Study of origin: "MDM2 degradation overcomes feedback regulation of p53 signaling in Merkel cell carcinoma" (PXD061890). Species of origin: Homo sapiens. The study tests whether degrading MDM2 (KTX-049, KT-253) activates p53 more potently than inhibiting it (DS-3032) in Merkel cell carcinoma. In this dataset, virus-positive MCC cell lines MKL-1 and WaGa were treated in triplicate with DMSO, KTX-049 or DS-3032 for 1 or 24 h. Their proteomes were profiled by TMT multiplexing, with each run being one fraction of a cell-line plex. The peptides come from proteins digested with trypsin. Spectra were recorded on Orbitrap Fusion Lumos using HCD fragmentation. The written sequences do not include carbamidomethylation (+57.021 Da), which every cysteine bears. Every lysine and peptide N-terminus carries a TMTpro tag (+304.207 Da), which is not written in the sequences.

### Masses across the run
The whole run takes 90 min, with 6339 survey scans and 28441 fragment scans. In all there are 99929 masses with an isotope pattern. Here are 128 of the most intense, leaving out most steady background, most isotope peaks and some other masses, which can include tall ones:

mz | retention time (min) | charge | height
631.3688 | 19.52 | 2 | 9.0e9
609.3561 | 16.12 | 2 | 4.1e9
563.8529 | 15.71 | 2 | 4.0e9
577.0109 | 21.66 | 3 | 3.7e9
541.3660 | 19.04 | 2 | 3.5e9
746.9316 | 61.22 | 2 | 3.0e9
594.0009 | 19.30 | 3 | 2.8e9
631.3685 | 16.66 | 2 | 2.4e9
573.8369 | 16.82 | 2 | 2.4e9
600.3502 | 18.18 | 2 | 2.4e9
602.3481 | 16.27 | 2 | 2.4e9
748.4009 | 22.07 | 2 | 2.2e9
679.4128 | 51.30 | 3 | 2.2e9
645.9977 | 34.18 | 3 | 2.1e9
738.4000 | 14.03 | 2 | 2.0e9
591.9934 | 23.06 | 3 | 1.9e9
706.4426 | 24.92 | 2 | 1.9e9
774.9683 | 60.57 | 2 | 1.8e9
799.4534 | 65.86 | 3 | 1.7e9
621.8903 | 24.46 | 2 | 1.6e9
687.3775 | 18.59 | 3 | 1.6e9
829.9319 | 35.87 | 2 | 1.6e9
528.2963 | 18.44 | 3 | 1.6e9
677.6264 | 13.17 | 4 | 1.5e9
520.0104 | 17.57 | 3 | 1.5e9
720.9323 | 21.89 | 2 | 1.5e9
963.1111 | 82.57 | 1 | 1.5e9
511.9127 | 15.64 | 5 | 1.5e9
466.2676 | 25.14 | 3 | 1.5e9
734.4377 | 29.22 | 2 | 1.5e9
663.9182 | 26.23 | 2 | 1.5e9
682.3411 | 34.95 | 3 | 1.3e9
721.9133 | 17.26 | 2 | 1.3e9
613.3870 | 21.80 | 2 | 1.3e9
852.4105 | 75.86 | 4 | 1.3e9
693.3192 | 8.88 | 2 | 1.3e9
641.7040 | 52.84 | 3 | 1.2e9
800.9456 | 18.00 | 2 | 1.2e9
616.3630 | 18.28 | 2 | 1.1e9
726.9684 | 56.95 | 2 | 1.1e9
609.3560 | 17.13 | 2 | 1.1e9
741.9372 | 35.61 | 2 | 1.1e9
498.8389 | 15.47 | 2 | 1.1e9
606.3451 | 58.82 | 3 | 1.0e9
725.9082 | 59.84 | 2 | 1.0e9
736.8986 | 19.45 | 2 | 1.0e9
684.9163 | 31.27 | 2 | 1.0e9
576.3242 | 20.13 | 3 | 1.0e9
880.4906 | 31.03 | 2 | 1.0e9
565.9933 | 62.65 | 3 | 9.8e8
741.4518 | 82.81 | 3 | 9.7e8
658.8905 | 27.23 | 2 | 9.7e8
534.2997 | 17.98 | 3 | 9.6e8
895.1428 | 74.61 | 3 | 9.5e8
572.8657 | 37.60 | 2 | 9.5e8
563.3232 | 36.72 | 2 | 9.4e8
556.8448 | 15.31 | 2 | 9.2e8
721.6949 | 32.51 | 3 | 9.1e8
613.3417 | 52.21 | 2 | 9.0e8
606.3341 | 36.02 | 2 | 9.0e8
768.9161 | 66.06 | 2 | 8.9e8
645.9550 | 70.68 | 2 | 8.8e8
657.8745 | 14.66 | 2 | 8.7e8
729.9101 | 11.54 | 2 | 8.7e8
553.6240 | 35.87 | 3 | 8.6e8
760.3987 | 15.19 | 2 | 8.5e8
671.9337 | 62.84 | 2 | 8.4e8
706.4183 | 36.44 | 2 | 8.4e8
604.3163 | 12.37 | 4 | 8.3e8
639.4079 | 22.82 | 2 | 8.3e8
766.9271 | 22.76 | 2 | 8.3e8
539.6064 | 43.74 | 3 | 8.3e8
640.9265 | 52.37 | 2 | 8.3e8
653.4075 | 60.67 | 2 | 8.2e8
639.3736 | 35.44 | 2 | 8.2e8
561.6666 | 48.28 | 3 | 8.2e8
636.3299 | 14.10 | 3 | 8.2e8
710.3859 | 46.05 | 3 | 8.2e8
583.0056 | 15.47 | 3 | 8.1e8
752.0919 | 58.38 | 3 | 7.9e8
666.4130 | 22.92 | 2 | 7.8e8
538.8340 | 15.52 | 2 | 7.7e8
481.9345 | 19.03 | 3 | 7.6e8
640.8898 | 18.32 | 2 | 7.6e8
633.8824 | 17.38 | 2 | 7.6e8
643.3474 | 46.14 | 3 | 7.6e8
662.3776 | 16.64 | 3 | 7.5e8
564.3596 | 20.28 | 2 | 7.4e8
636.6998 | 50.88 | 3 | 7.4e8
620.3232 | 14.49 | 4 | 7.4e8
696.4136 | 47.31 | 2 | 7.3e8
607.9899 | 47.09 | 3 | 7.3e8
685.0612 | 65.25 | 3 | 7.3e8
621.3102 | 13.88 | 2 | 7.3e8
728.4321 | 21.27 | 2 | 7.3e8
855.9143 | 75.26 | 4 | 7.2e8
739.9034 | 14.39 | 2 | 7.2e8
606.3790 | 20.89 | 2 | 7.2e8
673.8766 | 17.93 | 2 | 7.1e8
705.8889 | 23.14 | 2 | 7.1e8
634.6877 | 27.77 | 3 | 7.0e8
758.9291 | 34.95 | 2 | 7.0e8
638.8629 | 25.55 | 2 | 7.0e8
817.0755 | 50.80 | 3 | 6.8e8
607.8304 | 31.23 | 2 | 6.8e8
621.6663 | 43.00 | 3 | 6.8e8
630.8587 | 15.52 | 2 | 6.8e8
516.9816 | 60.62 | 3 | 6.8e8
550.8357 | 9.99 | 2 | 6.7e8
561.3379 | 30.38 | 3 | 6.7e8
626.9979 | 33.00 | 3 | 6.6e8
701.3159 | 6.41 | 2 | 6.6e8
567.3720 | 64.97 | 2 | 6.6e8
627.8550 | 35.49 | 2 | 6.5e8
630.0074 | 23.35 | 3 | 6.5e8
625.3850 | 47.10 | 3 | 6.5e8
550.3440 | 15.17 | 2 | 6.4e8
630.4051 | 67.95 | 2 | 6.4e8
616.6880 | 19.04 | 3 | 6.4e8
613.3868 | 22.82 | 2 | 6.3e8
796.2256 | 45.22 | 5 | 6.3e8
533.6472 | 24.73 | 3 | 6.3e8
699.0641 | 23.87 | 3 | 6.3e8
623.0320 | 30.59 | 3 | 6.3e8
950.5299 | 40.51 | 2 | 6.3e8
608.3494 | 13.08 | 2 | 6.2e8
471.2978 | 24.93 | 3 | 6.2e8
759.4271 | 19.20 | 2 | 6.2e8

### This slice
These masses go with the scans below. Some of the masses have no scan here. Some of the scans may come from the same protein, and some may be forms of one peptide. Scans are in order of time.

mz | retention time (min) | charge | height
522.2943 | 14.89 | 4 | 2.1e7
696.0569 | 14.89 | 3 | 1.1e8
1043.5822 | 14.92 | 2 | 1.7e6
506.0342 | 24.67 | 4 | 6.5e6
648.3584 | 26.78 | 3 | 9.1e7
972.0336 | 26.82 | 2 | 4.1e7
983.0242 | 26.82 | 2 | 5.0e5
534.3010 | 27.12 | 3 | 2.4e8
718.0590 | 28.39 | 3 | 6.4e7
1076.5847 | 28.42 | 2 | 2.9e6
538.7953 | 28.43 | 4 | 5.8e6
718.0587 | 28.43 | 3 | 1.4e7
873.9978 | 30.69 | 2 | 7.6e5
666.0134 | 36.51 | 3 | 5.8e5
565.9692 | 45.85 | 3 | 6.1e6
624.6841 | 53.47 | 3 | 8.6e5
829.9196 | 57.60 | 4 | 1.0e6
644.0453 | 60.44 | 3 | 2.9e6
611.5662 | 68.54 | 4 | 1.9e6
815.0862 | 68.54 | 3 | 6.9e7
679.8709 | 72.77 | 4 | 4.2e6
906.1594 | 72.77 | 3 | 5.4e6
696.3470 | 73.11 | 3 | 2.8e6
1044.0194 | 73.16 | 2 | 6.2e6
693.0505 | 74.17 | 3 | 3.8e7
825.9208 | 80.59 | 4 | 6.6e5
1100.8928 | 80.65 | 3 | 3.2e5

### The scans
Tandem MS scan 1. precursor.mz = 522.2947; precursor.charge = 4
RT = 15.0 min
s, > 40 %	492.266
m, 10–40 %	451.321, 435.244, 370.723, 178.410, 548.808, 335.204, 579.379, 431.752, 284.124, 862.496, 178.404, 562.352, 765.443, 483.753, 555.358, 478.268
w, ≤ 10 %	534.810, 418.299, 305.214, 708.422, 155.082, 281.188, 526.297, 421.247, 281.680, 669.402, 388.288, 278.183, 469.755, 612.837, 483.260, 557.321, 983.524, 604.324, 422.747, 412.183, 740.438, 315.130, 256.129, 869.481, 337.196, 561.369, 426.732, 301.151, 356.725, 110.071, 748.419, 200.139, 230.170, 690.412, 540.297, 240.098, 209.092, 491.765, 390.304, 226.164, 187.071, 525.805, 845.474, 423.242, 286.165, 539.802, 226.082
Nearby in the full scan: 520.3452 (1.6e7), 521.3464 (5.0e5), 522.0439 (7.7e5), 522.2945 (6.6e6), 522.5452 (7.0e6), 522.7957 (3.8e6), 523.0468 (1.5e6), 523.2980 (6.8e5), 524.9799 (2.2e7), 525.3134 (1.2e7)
Annotation: y1 = 451.321 | y1^2 = 226.164 | y2 = 579.379 | y3 = 708.422 | y4 = 765.443 | y5 = 862.496 | y5^2 = 431.752 | b1 = 418.299 | b2 = 555.358 | b2^2 = 278.183 | b3 = 669.402 | b3^2 = 335.204 | b4 = 740.438 | b4^2 = 370.723 | b5 = 869.481 | b5^2 = 435.244 | b6 = 983.524 | b6^2 = 492.266 | b7^2 = 548.808 | b8^2 = 612.837 | y2-18 = 561.369 | y2-17 = 562.352 | y2-17^2 = 281.680 | y3-18 = 690.412 | y4-17 = 748.419 | y5-17 = 845.474 | y5-18^2 = 422.747 | y5-17^2 = 423.242 | b5-17^2 = 426.732 | b6-18^2 = 483.260 | b6-17^2 = 483.753 | b7-18^2 = 539.802 | b7-17^2 = 540.297 | b8-17^2 = 604.324 | a1 = 390.304 | int. PG = 155.082 | int. GE = 187.071 | int. PGE = 284.124 | int. NAE = 315.130 | int. QPGE = 412.183 | immonium H = 110.071 | intact tag = 305.214
Likeliest peptide: IHNAENIQPGEQK, 0.99
From: Eukaryotic translation initiation factor 4 gamma 1 (EIF4G1, Q04637)

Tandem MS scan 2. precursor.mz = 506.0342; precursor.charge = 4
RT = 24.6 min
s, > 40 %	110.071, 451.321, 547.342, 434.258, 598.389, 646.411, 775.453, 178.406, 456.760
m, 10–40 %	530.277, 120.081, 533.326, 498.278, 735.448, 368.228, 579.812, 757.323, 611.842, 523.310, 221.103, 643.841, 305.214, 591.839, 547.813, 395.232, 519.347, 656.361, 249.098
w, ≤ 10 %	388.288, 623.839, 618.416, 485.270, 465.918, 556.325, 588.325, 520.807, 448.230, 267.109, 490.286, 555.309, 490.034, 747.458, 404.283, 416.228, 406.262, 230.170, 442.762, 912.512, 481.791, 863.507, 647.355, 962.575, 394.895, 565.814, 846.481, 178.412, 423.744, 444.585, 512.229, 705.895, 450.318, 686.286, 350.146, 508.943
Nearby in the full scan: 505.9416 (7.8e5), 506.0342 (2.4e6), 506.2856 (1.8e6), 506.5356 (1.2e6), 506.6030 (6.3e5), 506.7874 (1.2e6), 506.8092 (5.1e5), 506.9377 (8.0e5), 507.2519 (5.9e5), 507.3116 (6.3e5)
Annotation: y1 = 451.321 | y2 = 598.389 | y3 = 735.448 | y3^2 = 368.228 | y4 = 863.507 | y5 = 962.575 | y5^2 = 481.791 | y6^2 = 555.309 | y7^2 = 623.839 | y7^3 = 416.228 | b1 = 434.258 | b2 = 547.342 | b3 = 646.411 | b4 = 775.453 | b5 = 912.512 | b5^2 = 456.760 | b6^2 = 530.277 | b7^2 = 579.812 | b8^2 = 643.841 | y4-17 = 846.481 | y4-17^2 = 423.744 | y6-64^2 = 523.310 | y7-64^2 = 591.839 | a1 = 406.262 | a2 = 519.347 | a3 = 618.416 | a4 = 747.458 | parent-64^4 = 490.034 | int. EH-18 = 249.098 | int. EH = 267.109 | int. HM[Oxidation]VQ = 512.229 | immonium H = 110.071 | immonium F = 120.081 | intact tag = 305.214 | parent-64^4 isotope = 490.286
Likeliest peptide: EIVEHM[Oxidation]VQHFK, 0.99
From: Protein argonaute-2 (AGO2, Q9UKV8)

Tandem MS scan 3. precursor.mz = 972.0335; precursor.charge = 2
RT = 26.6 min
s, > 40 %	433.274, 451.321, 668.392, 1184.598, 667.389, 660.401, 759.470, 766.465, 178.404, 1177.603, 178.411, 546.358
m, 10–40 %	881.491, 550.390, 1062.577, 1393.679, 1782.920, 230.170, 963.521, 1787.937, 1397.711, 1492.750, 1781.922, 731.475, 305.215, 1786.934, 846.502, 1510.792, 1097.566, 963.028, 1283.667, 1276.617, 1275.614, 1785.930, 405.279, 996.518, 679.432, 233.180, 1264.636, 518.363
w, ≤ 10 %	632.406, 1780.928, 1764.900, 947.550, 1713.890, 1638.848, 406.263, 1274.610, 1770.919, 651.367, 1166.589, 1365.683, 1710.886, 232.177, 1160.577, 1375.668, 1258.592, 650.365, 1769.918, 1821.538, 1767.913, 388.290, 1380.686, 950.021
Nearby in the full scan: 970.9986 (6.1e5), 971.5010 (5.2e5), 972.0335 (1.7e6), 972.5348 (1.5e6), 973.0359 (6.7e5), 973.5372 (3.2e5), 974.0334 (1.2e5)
Annotation: y1 = 451.321 | y2 = 550.390 | y3 = 679.432 | y4 = 766.465 | y5 = 881.491 | y6 = 996.518 | y7 = 1097.566 | y8 = 1184.598 | y9 = 1283.667 | y10 = 1397.711 | y11 = 1510.792 | b1 = 433.274 | b2 = 546.358 | b3 = 660.401 | b4 = 759.470 | b5 = 846.502 | b6 = 947.550 | b7 = 1062.577 | b8 = 1177.603 | b9 = 1264.636 | b10 = 1393.679 | b11 = 1492.750 | y8-18 = 1166.589 | y10-17 = 1380.686 | b8-17 = 1160.577 | b10-18 = 1375.668 | a1 = 405.279 | a2 = 518.363 | a3 = 632.406 | a4 = 731.475 | a10 = 1365.683 | parent-18^2 = 963.028 | parent-17^2 = 963.521 | intact tag = 305.215
Likeliest peptide: QINVSTDDSEVK, 0.99
From: U4/U6 small nuclear ribonucleoprotein Prp4 (PRPF4, O43172)

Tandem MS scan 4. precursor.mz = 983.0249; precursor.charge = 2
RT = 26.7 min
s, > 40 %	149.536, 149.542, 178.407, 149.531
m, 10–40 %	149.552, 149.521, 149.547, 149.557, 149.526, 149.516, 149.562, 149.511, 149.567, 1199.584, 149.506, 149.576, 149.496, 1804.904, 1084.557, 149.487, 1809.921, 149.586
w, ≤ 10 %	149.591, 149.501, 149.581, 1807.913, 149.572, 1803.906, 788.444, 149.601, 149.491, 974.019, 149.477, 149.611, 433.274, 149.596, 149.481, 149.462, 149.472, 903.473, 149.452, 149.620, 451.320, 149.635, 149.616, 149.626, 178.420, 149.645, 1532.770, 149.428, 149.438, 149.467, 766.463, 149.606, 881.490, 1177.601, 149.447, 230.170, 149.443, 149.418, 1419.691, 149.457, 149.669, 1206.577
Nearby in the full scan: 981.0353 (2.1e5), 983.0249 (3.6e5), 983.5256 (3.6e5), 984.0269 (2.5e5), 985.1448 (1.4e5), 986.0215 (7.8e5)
Annotation: y1 = 451.320 | y4 = 766.463 | y5 = 881.490 | y8 = 1206.577 | y10 = 1419.691 | y11 = 1532.770 | b1 = 433.274 | b7 = 1084.557 | b8 = 1199.584 | parent-18^2 = 974.019
Likeliest peptide: QINVSTDDSEVK + a sodium ion in place of a proton (+21.982 Da) (site open), 0.40
From: U4/U6 small nuclear ribonucleoprotein Prp4 (PRPF4, O43172), if the peptide is right

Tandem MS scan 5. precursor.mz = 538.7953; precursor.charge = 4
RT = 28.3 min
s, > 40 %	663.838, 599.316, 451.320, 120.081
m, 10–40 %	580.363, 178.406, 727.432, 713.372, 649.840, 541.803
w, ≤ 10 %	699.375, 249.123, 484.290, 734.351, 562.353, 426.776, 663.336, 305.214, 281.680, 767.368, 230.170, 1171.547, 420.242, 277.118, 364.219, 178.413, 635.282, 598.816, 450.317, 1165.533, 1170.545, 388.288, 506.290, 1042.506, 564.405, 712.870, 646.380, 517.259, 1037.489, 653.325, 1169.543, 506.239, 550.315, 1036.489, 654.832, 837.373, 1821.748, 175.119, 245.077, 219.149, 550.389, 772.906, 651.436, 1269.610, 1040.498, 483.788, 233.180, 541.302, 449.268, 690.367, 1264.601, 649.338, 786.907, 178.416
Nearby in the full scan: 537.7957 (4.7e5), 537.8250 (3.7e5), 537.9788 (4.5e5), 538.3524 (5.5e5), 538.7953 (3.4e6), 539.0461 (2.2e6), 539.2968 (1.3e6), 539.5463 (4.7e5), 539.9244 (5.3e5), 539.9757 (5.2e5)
Annotation: y1 = 451.320 | y2 = 580.363 | y3 = 727.432 | y3^2 = 364.219 | b1 = 420.242 | b2^2 = 426.776 | b3^2 = 484.290 | b4^2 = 541.803 | b5^2 = 599.316 | b6^2 = 663.838 | b7^2 = 713.372 | b8^2 = 786.907 | y2-18 = 562.353 | y2-18^2 = 281.680 | b6-18^2 = 654.832 | int. DE = 245.077 | int. FE-28 = 249.123 | int. FE = 277.118 | immonium F = 120.081 | intact tag = 305.214
Likeliest peptide: DKDDDEVFEK, 0.99
From: Eukaryotic translation initiation factor 4 gamma 1 (EIF4G1, Q04637)

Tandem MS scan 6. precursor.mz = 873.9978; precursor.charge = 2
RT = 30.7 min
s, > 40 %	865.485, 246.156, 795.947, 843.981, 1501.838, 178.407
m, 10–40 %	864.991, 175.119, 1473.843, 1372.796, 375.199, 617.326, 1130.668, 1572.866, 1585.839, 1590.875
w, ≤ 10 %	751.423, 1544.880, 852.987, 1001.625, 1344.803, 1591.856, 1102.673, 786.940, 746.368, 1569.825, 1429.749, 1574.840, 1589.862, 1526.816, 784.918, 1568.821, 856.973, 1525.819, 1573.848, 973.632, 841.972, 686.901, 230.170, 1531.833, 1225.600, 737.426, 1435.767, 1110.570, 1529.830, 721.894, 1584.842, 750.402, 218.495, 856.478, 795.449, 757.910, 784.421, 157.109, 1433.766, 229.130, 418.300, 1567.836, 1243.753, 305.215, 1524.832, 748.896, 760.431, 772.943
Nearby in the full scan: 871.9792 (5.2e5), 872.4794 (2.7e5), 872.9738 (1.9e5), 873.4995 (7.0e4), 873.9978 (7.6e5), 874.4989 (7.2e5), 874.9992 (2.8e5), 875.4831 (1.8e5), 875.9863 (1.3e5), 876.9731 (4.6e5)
Annotation: y1 = 175.119 | y2 = 246.156 | y3 = 375.199 | y5 = 617.326 | y6 = 746.368 | b1 = 418.300 | b3 = 1001.625 | b4 = 1130.668 | b5 = 1243.753 | b6 = 1372.796 | b6^2 = 686.901 | b7 = 1501.838 | b7^2 = 751.423 | b8 = 1572.866 | b8^2 = 786.940 | y1-18 = 157.109 | y2-17 = 229.130 | a3 = 973.632 | a4 = 1102.673 | a6 = 1344.803 | a7 = 1473.843 | a8 = 1544.880 | parent-18^2 = 864.991 | parent-17^2 = 865.485 | intact tag = 305.215
Likeliest peptide: LKEELEEAR + a sodium ion in place of a proton (+21.982 Da) (site open), 0.90
From: Eukaryotic translation initiation factor 4 gamma 1 (EIF4G1, Q04637)

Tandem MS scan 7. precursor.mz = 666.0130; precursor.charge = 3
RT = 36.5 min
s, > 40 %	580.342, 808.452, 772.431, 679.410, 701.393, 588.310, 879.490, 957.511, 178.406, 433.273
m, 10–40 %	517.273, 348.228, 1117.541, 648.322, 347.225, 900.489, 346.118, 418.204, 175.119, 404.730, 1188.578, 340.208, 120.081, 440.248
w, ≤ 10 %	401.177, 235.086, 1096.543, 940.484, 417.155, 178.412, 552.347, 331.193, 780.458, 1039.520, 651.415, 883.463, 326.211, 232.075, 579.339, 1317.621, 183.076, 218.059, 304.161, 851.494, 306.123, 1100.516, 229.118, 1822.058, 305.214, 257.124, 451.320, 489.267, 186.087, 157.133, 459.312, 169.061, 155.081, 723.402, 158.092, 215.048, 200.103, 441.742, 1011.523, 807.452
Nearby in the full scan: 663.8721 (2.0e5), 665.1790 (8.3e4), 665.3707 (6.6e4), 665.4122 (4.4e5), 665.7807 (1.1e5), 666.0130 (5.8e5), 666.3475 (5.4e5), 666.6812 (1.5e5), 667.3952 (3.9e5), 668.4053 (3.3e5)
Annotation: y1 = 175.119 | y2 = 304.161 | y3 = 418.204 | y4 = 517.273 | y5 = 588.310 | y6 = 701.393 | y7 = 772.431 | y8 = 900.489 | y9 = 957.511 | y10 = 1117.541 | y11 = 1188.578 | y12 = 1317.621 | b1 = 433.273 | b2 = 580.342 | b3 = 679.410 | b4 = 808.452 | b5 = 879.490 | b6 = 1039.520 | b7 = 1096.543 | y1-17 = 158.092 | y3-17 = 401.177 | y8-17 = 883.463 | y8-18^2 = 441.742 | y9-17 = 940.484 | y10-17 = 1100.516 | a2 = 552.347 | a3 = 651.415 | a4 = 780.458 | a5 = 851.494 | a6 = 1011.523 | int. GQ = 186.087 | int. QA = 200.103 | int. CG = 218.059 | int. VE = 229.118 | int. AC = 232.075 | int. GQA = 257.124 | int. CGQ = 346.118 | int. ACGQ = 417.155 | immonium F = 120.081 | intact tag = 305.214
Likeliest peptide: QFVEACGQALAVNER, 0.99
From: Dedicator of cytokinesis protein 9 (DOCK9, Q9BZ29)

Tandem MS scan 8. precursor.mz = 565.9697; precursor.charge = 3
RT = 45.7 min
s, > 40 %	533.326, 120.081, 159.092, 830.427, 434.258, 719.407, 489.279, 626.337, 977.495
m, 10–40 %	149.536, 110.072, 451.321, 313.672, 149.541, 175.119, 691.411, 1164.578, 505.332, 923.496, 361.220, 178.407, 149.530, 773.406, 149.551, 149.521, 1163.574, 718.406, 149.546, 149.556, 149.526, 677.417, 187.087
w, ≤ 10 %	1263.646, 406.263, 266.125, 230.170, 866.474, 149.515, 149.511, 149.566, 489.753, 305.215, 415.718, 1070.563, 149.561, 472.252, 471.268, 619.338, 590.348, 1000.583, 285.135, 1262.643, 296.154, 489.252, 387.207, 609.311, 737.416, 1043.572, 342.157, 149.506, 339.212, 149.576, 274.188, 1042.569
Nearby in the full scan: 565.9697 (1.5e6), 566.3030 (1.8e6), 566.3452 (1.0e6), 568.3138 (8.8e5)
Annotation: y1 = 175.119 | y2 = 274.188 | y3 = 361.220 | y4 = 489.279 | y5 = 626.337 | y5^2 = 313.672 | y6 = 773.406 | y6^2 = 387.207 | y7 = 830.427 | y7^2 = 415.718 | y8 = 977.495 | y8^2 = 489.252 | y9 = 1163.574 | y10 = 1262.643 | b1 = 434.258 | b2 = 533.326 | b3 = 719.407 | b4 = 866.474 | b5 = 923.496 | b6 = 1070.563 | y4-18 = 471.268 | y4-17 = 472.252 | y5-17 = 609.311 | a1 = 406.263 | a2 = 505.332 | a3 = 691.411 | a6 = 1042.569 | int. HQ = 266.125 | int. FH = 285.135 | int. GFH = 342.157 | immonium H = 110.072 | immonium F = 120.081 | immonium W = 159.092 | intact tag = 305.215 | a6 isotope = 1043.572
Likeliest peptide: EVWFGFHQSVR, 0.99
From: Protein argonaute-2 (AGO2, Q9UKV8) (or a close relative)

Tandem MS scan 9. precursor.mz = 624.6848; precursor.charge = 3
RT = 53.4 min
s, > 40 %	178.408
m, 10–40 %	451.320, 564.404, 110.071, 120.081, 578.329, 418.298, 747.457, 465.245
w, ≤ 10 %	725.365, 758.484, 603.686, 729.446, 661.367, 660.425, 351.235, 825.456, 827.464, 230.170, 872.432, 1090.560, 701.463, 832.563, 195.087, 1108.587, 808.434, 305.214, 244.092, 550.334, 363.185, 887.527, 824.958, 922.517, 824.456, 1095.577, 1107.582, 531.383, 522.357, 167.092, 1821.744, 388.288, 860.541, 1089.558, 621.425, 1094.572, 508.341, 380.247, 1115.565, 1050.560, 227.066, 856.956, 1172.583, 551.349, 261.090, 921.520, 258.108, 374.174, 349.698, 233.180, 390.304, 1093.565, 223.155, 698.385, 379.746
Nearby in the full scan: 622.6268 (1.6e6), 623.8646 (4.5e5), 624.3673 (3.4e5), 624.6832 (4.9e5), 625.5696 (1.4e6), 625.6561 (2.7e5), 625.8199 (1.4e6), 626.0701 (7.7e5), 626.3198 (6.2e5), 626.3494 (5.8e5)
Annotation: y1 = 451.320 | y2 = 564.404 | y3 = 701.463 | y3^2 = 351.235 | y4 = 758.484 | y4^2 = 379.746 | y5 = 887.527 | b1 = 465.245 | b2 = 578.329 | b3 = 725.365 | b4 = 872.432 | b3-64 = 661.367 | b4-64 = 808.434 | b5-64 = 921.520 | b6-64 = 1050.560 | b7-64 = 1107.582 | a2 = 550.334 | immonium H = 110.071 | immonium F = 120.081 | intact tag = 305.214 | b7-64 isotope = 1108.587
Likeliest peptide: CIM[Oxidation]FLEGHLK, 0.99
From: U4/U6 small nuclear ribonucleoprotein Prp4 (PRPF4, O43172)

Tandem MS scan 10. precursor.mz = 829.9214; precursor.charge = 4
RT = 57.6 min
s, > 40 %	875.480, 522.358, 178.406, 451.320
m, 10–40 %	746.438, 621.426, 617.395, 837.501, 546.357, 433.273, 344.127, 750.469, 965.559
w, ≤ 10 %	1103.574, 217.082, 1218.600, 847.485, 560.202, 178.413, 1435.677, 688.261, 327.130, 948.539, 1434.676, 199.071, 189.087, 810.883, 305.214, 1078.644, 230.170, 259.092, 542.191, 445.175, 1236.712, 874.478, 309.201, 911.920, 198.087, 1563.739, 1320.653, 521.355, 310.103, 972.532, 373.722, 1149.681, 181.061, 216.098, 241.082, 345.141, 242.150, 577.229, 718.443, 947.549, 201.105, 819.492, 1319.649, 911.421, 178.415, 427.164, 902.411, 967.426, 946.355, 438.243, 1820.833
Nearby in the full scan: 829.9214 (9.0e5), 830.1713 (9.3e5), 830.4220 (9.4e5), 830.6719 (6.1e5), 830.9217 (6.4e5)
Annotation: y1 = 451.320 | y2 = 522.358 | y3 = 621.426 | y4 = 750.469 | y5 = 837.501 | y6 = 965.559 | y7 = 1078.644 | y8 = 1149.681 | y9 = 1236.712 | b1 = 433.273 | b2 = 546.357 | b3 = 617.395 | b4 = 746.438 | b5 = 875.480 | b6 = 972.532 | b7 = 1103.574 | b8 = 1218.600 | b9 = 1319.649 | b10 = 1434.676 | b14 = 1820.833 | y5-18 = 819.492 | y6-18 = 947.549 | y6-17 = 948.539 | a4 = 718.443 | a5 = 847.485 | int. DT-28 = 189.087 | int. QS-18 = 198.087 | int. DT-18 = 199.071 | int. QS = 216.098 | int. DT = 217.082 | int. EE-18 = 241.082 | int. IQ = 242.150 | int. EE = 259.092 | int. TDQ-18 = 327.130 | int. PMD = 344.127 | int. TDQ = 345.141 | int. PMDT = 445.175 | int. PMDTD = 560.202 | int. PMDTDQ = 688.261 | intact tag = 305.214 | b9 isotope = 1320.653 | b10 isotope = 1435.677
Likeliest peptide: QLAEEPMDTDQGNSM[Oxidation]LSAIQSEVAK, 0.99
From: Isoform 2 of Ubiquitin carboxyl-terminal hydrolase isozyme L5 (UCHL5, Q9Y5K5-2)

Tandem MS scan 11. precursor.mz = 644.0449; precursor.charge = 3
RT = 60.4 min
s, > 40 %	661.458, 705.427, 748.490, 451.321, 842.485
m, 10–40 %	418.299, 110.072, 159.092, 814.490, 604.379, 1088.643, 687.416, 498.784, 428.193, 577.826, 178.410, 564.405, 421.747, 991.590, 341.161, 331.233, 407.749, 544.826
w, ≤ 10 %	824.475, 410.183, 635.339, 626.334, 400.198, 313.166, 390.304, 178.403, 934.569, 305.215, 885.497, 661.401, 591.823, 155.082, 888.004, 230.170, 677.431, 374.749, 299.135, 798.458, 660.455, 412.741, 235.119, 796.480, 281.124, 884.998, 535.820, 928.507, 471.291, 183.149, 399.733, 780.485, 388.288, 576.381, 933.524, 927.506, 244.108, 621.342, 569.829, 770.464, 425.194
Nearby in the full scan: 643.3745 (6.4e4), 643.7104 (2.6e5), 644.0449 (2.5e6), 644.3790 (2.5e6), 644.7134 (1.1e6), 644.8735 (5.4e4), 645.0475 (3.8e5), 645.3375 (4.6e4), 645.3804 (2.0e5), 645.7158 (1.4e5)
Annotation: y1 = 451.321 | y2 = 564.405 | y3 = 661.458 | y3^2 = 331.233 | y4 = 748.490 | y4^2 = 374.749 | y5 = 934.569 | y6 = 991.590 | y7 = 1088.643 | y7^2 = 544.826 | b1 = 418.299 | b2 = 604.379 | b3 = 705.427 | b4 = 842.485 | b4^2 = 421.747 | b6^2 = 498.784 | b7^2 = 591.823 | b8^2 = 635.339 | y7-18^2 = 535.820 | b3-18 = 687.416 | b4-18 = 824.475 | b4-18^2 = 412.741 | b8-18^2 = 626.334 | a1 = 390.304 | a2 = 576.381 | a3 = 677.431 | a4 = 814.490 | int. PG = 155.082 | int. HP = 235.119 | int. GW = 244.108 | int. PGW = 341.161 | int. WTH = 425.194 | int. PGWS = 428.193 | immonium H = 110.072 | immonium W = 159.092 | intact tag = 305.215
Likeliest peptide: IWTHPGWSPLK, 0.99
From: U4/U6 small nuclear ribonucleoprotein Prp4 (PRPF4, O43172)

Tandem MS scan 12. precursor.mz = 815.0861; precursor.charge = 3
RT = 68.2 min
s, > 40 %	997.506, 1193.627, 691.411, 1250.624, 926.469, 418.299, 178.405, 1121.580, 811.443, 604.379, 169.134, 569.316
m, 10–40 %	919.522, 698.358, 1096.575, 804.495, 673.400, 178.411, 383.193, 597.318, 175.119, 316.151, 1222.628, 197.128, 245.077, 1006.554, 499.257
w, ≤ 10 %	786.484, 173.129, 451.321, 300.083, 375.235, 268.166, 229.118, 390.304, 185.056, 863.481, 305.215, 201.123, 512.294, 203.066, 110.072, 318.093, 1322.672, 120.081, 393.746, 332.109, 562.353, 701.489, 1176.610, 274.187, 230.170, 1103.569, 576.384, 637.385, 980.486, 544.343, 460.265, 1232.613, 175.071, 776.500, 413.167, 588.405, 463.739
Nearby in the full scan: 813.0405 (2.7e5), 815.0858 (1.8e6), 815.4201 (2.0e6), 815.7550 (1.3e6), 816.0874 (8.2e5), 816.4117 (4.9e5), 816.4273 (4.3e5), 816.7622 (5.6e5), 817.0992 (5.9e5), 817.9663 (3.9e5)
Annotation: y1 = 175.119 | y2 = 274.187 | y3 = 375.235 | y4 = 512.294 | y5 = 569.316 | y6 = 698.358 | y7 = 811.443 | y8 = 926.469 | y8^2 = 463.739 | y9 = 997.506 | y9^2 = 499.257 | y10 = 1096.575 | y11 = 1193.627 | y11^2 = 597.318 | y12 = 1322.672 | b1 = 418.299 | b2 = 604.379 | b3 = 691.411 | b4 = 804.495 | b5 = 919.522 | b6 = 1006.554 | b7 = 1121.580 | b8 = 1250.624 | y9-17 = 980.486 | y11-17 = 1176.610 | b3-18 = 673.400 | b4-18 = 786.484 | b7-18 = 1103.569 | b8-18 = 1232.613 | a1 = 390.304 | a2 = 576.384 | a4 = 776.500 | a8 = 1222.628 | int. PV-28 = 169.134 | int. SL-28 = 173.129 | int. DS-28 = 175.071 | int. DS-18 = 185.056 | int. PV = 197.128 | int. SL = 201.123 | int. DS = 203.066 | int. LD = 229.118 | int. DE = 245.077 | int. PVA = 268.166 | int. DSD-18 = 300.083 | int. SLD = 316.151 | int. DSD = 318.093 | int. SDE = 332.109 | int. PVAD = 383.193 | immonium H = 110.072 | intact tag = 305.215
Likeliest peptide: LWSLDSDEPVADIEGHTVR, 0.99
From: U4/U6 small nuclear ribonucleoprotein Prp4 (PRPF4, O43172)

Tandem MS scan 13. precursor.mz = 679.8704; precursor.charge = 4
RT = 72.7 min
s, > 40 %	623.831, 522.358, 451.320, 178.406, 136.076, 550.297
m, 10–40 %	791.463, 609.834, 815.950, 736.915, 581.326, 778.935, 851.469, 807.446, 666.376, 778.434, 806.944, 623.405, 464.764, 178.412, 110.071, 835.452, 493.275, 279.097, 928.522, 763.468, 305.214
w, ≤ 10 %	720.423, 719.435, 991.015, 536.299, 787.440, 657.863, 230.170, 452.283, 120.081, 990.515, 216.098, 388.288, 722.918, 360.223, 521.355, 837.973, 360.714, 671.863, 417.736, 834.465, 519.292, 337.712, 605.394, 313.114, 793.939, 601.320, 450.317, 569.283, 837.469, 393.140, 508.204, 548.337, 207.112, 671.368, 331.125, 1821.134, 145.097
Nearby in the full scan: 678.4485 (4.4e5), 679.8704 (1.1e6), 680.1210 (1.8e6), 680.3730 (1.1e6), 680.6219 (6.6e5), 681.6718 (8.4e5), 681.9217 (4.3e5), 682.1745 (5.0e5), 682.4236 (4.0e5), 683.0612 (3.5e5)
Annotation: y1 = 451.320 | y2 = 522.358 | y3 = 623.405 | b1 = 452.283 | b2 = 581.326 | b4 = 791.463 | b5 = 928.522 | b5^2 = 464.764 | b6^2 = 493.275 | b7^2 = 550.297 | b8^2 = 623.831 | b10^2 = 736.915 | b11^2 = 787.440 | b12^2 = 815.950 | b13^2 = 851.469 | b15^2 = 990.515 | y3-18 = 605.394 | y4-18 = 719.435 | y4-17 = 720.423 | y4-18^2 = 360.223 | y4-17^2 = 360.714 | y5-18 = 834.465 | y5-17 = 835.452 | y5-18^2 = 417.736 | b9-18^2 = 671.368 | b9-17^2 = 671.863 | b11-18^2 = 778.434 | b12-18^2 = 806.944 | a4 = 763.468 | int. NT = 216.098 | int. YD = 279.097 | int. DNT-18 = 313.114 | int. DNT = 331.125 | int. YDN = 393.140 | immonium H = 110.071 | immonium F = 120.081 | immonium Y = 136.076 | intact tag = 305.214 | b11-18^2 isotope = 778.935 | b12-18^2 isotope = 807.446 | b15^2 isotope = 991.015
Likeliest peptide: FEPIHGNFLLTGAYDNTAK, 0.99
From: U4/U6 small nuclear ribonucleoprotein Prp4 (PRPF4, O43172)

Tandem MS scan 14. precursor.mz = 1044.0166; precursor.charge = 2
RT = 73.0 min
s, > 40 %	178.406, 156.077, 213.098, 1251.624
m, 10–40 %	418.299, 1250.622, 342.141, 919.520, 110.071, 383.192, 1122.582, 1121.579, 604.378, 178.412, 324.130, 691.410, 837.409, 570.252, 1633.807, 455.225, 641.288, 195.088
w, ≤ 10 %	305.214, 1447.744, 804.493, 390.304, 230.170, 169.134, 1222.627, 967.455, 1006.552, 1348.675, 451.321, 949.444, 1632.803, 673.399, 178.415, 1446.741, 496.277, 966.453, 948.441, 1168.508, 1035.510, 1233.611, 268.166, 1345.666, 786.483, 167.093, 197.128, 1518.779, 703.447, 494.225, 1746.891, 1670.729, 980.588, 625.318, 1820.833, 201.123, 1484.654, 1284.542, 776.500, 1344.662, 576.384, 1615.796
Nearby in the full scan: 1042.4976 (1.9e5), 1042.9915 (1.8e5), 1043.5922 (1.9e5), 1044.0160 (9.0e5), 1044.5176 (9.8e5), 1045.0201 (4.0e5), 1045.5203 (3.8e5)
Against scan 12, the neutral mass is about 356.22 Da lighter. The peaks in common include that scan's b1, b2, b3, b4, b5, b6, b7 and b8. Shifted by that mass: that scan's y4 to 156.077 (y1 here), y5 to 213.098 (y2 here), y6 to 342.141 (y3 here), y7 to 455.225 (y4 here), y8 to 570.252 (y5 here).
Annotation: y1 = 156.077 | y2 = 213.098 | y3 = 342.141 | y4 = 455.225 | y5 = 570.252 | y6 = 641.288 | y8 = 837.409 | y9 = 966.453 | y11 = 1168.508 | b1 = 418.299 | b2 = 604.378 | b3 = 691.410 | b4 = 804.493 | b5 = 919.520 | b6 = 1006.552 | b7 = 1121.579 | b8 = 1250.622 | b10 = 1446.741 | b12 = 1632.803 | y2-18 = 195.088 | y3-18 = 324.130 | y9-18 = 948.441 | b3-18 = 673.399 | b4-18 = 786.483 | a1 = 390.304 | a2 = 576.384 | a4 = 776.500 | a8 = 1222.627 | parent-17^2 = 1035.510 | int. PV-28 = 169.134 | int. PV = 197.128 | int. SL = 201.123 | int. PVA = 268.166 | int. PVAD = 383.192 | int. PVADI = 496.277 | int. PVADIE = 625.318 | immonium H = 110.071 | intact tag = 305.214 | y9-18 isotope = 949.444 | b7 isotope = 1122.582 | b8 isotope = 1251.624
Likeliest peptide: LWSLDSDEPVADIEGH, 0.99
From: U4/U6 small nuclear ribonucleoprotein Prp4 (PRPF4, O43172)

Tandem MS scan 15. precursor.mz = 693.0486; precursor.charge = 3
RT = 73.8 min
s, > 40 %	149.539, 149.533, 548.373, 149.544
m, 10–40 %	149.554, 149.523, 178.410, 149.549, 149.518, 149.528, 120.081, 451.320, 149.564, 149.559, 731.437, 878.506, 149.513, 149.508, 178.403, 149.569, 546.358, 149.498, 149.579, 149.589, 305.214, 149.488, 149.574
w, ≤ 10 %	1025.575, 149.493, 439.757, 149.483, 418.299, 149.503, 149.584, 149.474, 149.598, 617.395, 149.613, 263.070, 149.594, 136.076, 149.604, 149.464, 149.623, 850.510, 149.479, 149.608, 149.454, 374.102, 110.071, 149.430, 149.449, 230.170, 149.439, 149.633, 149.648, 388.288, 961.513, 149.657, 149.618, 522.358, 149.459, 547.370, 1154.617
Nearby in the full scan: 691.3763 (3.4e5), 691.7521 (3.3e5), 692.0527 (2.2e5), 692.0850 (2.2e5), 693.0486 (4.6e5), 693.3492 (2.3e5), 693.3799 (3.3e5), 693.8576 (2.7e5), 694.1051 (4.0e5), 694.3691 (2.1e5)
Annotation: y1 = 451.320 | y2 = 548.373 | b1 = 418.299 | b2 = 546.358 | b3 = 617.395 | b4 = 731.437 | b5 = 878.506 | b6 = 1025.575 | b7 = 1154.617 | a5 = 850.510 | immonium F = 120.081 | intact tag = 305.214
Likeliest peptide: LQANFFEM[Oxidation]DIPK, 0.99
From: Protein argonaute-2 (AGO2, Q9UKV8)

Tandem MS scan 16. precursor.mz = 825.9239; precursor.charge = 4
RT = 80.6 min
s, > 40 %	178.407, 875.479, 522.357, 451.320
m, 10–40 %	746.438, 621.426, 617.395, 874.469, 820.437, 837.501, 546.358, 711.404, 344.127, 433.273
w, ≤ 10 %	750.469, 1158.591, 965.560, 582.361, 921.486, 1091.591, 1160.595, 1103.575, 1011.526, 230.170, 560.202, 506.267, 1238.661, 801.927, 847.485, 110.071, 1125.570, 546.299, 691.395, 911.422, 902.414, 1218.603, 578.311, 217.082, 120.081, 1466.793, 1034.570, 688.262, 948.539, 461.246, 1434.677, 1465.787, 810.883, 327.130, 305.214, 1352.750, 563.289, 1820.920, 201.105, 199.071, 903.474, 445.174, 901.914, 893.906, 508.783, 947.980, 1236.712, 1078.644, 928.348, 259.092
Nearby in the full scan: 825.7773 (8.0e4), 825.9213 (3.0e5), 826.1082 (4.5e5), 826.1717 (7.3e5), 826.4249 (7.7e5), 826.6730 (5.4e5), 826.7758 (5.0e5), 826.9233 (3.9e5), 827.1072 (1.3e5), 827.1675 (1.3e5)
Compared with scan 10, this peptide measures about 15.99 Da lighter. Recurring here: scan 10's y1, y2, y3, y4, y5, y6, y7 and y9.
Annotation: y1 = 451.320 | y2 = 522.357 | y3 = 621.426 | y4 = 750.469 | y5 = 837.501 | y6 = 965.560 | y7 = 1078.644 | y9 = 1236.712 | b1 = 433.273 | b2 = 546.358 | b3 = 617.395 | b4 = 746.438 | b5 = 875.479 | b7 = 1103.575 | b8 = 1218.603 | b10 = 1434.677 | y6-17 = 948.539 | a5 = 847.485 | int. DT-18 = 199.071 | int. DT = 217.082 | int. EE = 259.092 | int. PMD = 344.127 | int. PMDT = 445.174 | int. PMDTD = 560.202 | int. PMDTDQ = 688.262 | intact tag = 305.214
Likeliest peptide: QLAEEPMDTDQGNSMLSAIQSEVAK, 0.99
From: Isoform 2 of Ubiquitin carboxyl-terminal hydrolase isozyme L5 (UCHL5, Q9Y5K5-2)

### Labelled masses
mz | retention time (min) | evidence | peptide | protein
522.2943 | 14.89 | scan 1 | IHNAENIQPGEQK | EIF4G1
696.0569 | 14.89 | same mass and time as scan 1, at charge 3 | IHNAENIQPGEQK | EIF4G1
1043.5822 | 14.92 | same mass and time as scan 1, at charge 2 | IHNAENIQPGEQK | EIF4G1
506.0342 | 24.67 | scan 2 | EIVEHM[Oxidation]VQHFK | AGO2
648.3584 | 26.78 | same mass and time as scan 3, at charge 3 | QINVSTDDSEVK | PRPF4
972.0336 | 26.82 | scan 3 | QINVSTDDSEVK | PRPF4
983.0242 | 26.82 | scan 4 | QINVSTDDSEVK with a sodium ion in place of a proton (+21.982 Da) (unlocalised) (only a guess) | PRPF4, if the peptide is right
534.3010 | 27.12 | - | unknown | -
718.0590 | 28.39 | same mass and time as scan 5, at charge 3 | DKDDDEVFEK | EIF4G1
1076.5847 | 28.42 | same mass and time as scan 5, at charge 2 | DKDDDEVFEK | EIF4G1
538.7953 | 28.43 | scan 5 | DKDDDEVFEK | EIF4G1
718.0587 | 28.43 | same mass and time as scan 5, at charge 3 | DKDDDEVFEK | EIF4G1
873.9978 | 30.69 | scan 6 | LKEELEEAR plus a sodium ion in place of a proton (+21.982 Da), site not determined | EIF4G1
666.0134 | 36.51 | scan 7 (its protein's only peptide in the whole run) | QFVEACGQALAVNER | DOCK9 (rests on one peptide)
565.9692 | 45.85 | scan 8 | EVWFGFHQSVR | AGO2 (or a close relative)
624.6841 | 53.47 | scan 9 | CIM[Oxidation]FLEGHLK | PRPF4
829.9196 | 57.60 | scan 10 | QLAEEPMDTDQGNSM[Oxidation]LSAIQSEVAK | UCHL5
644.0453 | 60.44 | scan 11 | IWTHPGWSPLK | PRPF4
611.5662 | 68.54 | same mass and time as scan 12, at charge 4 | LWSLDSDEPVADIEGHTVR | PRPF4
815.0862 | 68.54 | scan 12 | LWSLDSDEPVADIEGHTVR | PRPF4
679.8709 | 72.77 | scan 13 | FEPIHGNFLLTGAYDNTAK | PRPF4
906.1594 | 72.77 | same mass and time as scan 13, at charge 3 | FEPIHGNFLLTGAYDNTAK | PRPF4
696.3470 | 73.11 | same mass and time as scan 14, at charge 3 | LWSLDSDEPVADIEGH | PRPF4
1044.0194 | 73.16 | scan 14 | LWSLDSDEPVADIEGH | PRPF4
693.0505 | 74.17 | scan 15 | LQANFFEM[Oxidation]DIPK | AGO2
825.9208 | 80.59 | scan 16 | QLAEEPMDTDQGNSMLSAIQSEVAK | UCHL5
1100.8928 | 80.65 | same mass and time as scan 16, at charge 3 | QLAEEPMDTDQGNSMLSAIQSEVAK | UCHL5

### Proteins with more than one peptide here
- Scans 1, 5 and 6: 3 peptides of Eukaryotic translation initiation factor 4 gamma 1 (EIF4G1, Q04637). These scans cover residues 581-593, 854-863 and 880-888 of its 1599 residues.
- Scans 2, 8 and 15: 3 peptides of Protein argonaute-2 (AGO2, Q9UKV8). These scans cover residues 40-51, 73-83 and 197-207 of its 859 residues. 1 of the peptides could also come from a close relative.
- Scans 3, 9, 11, 12, 13 and 14: 6 peptides of U4/U6 small nuclear ribonucleoprotein Prp4 (PRPF4, O43172). These scans cover residues 98-109, 307-325, 399-408 and 457-486 of its 522 residues. Scan 4 may belong here too.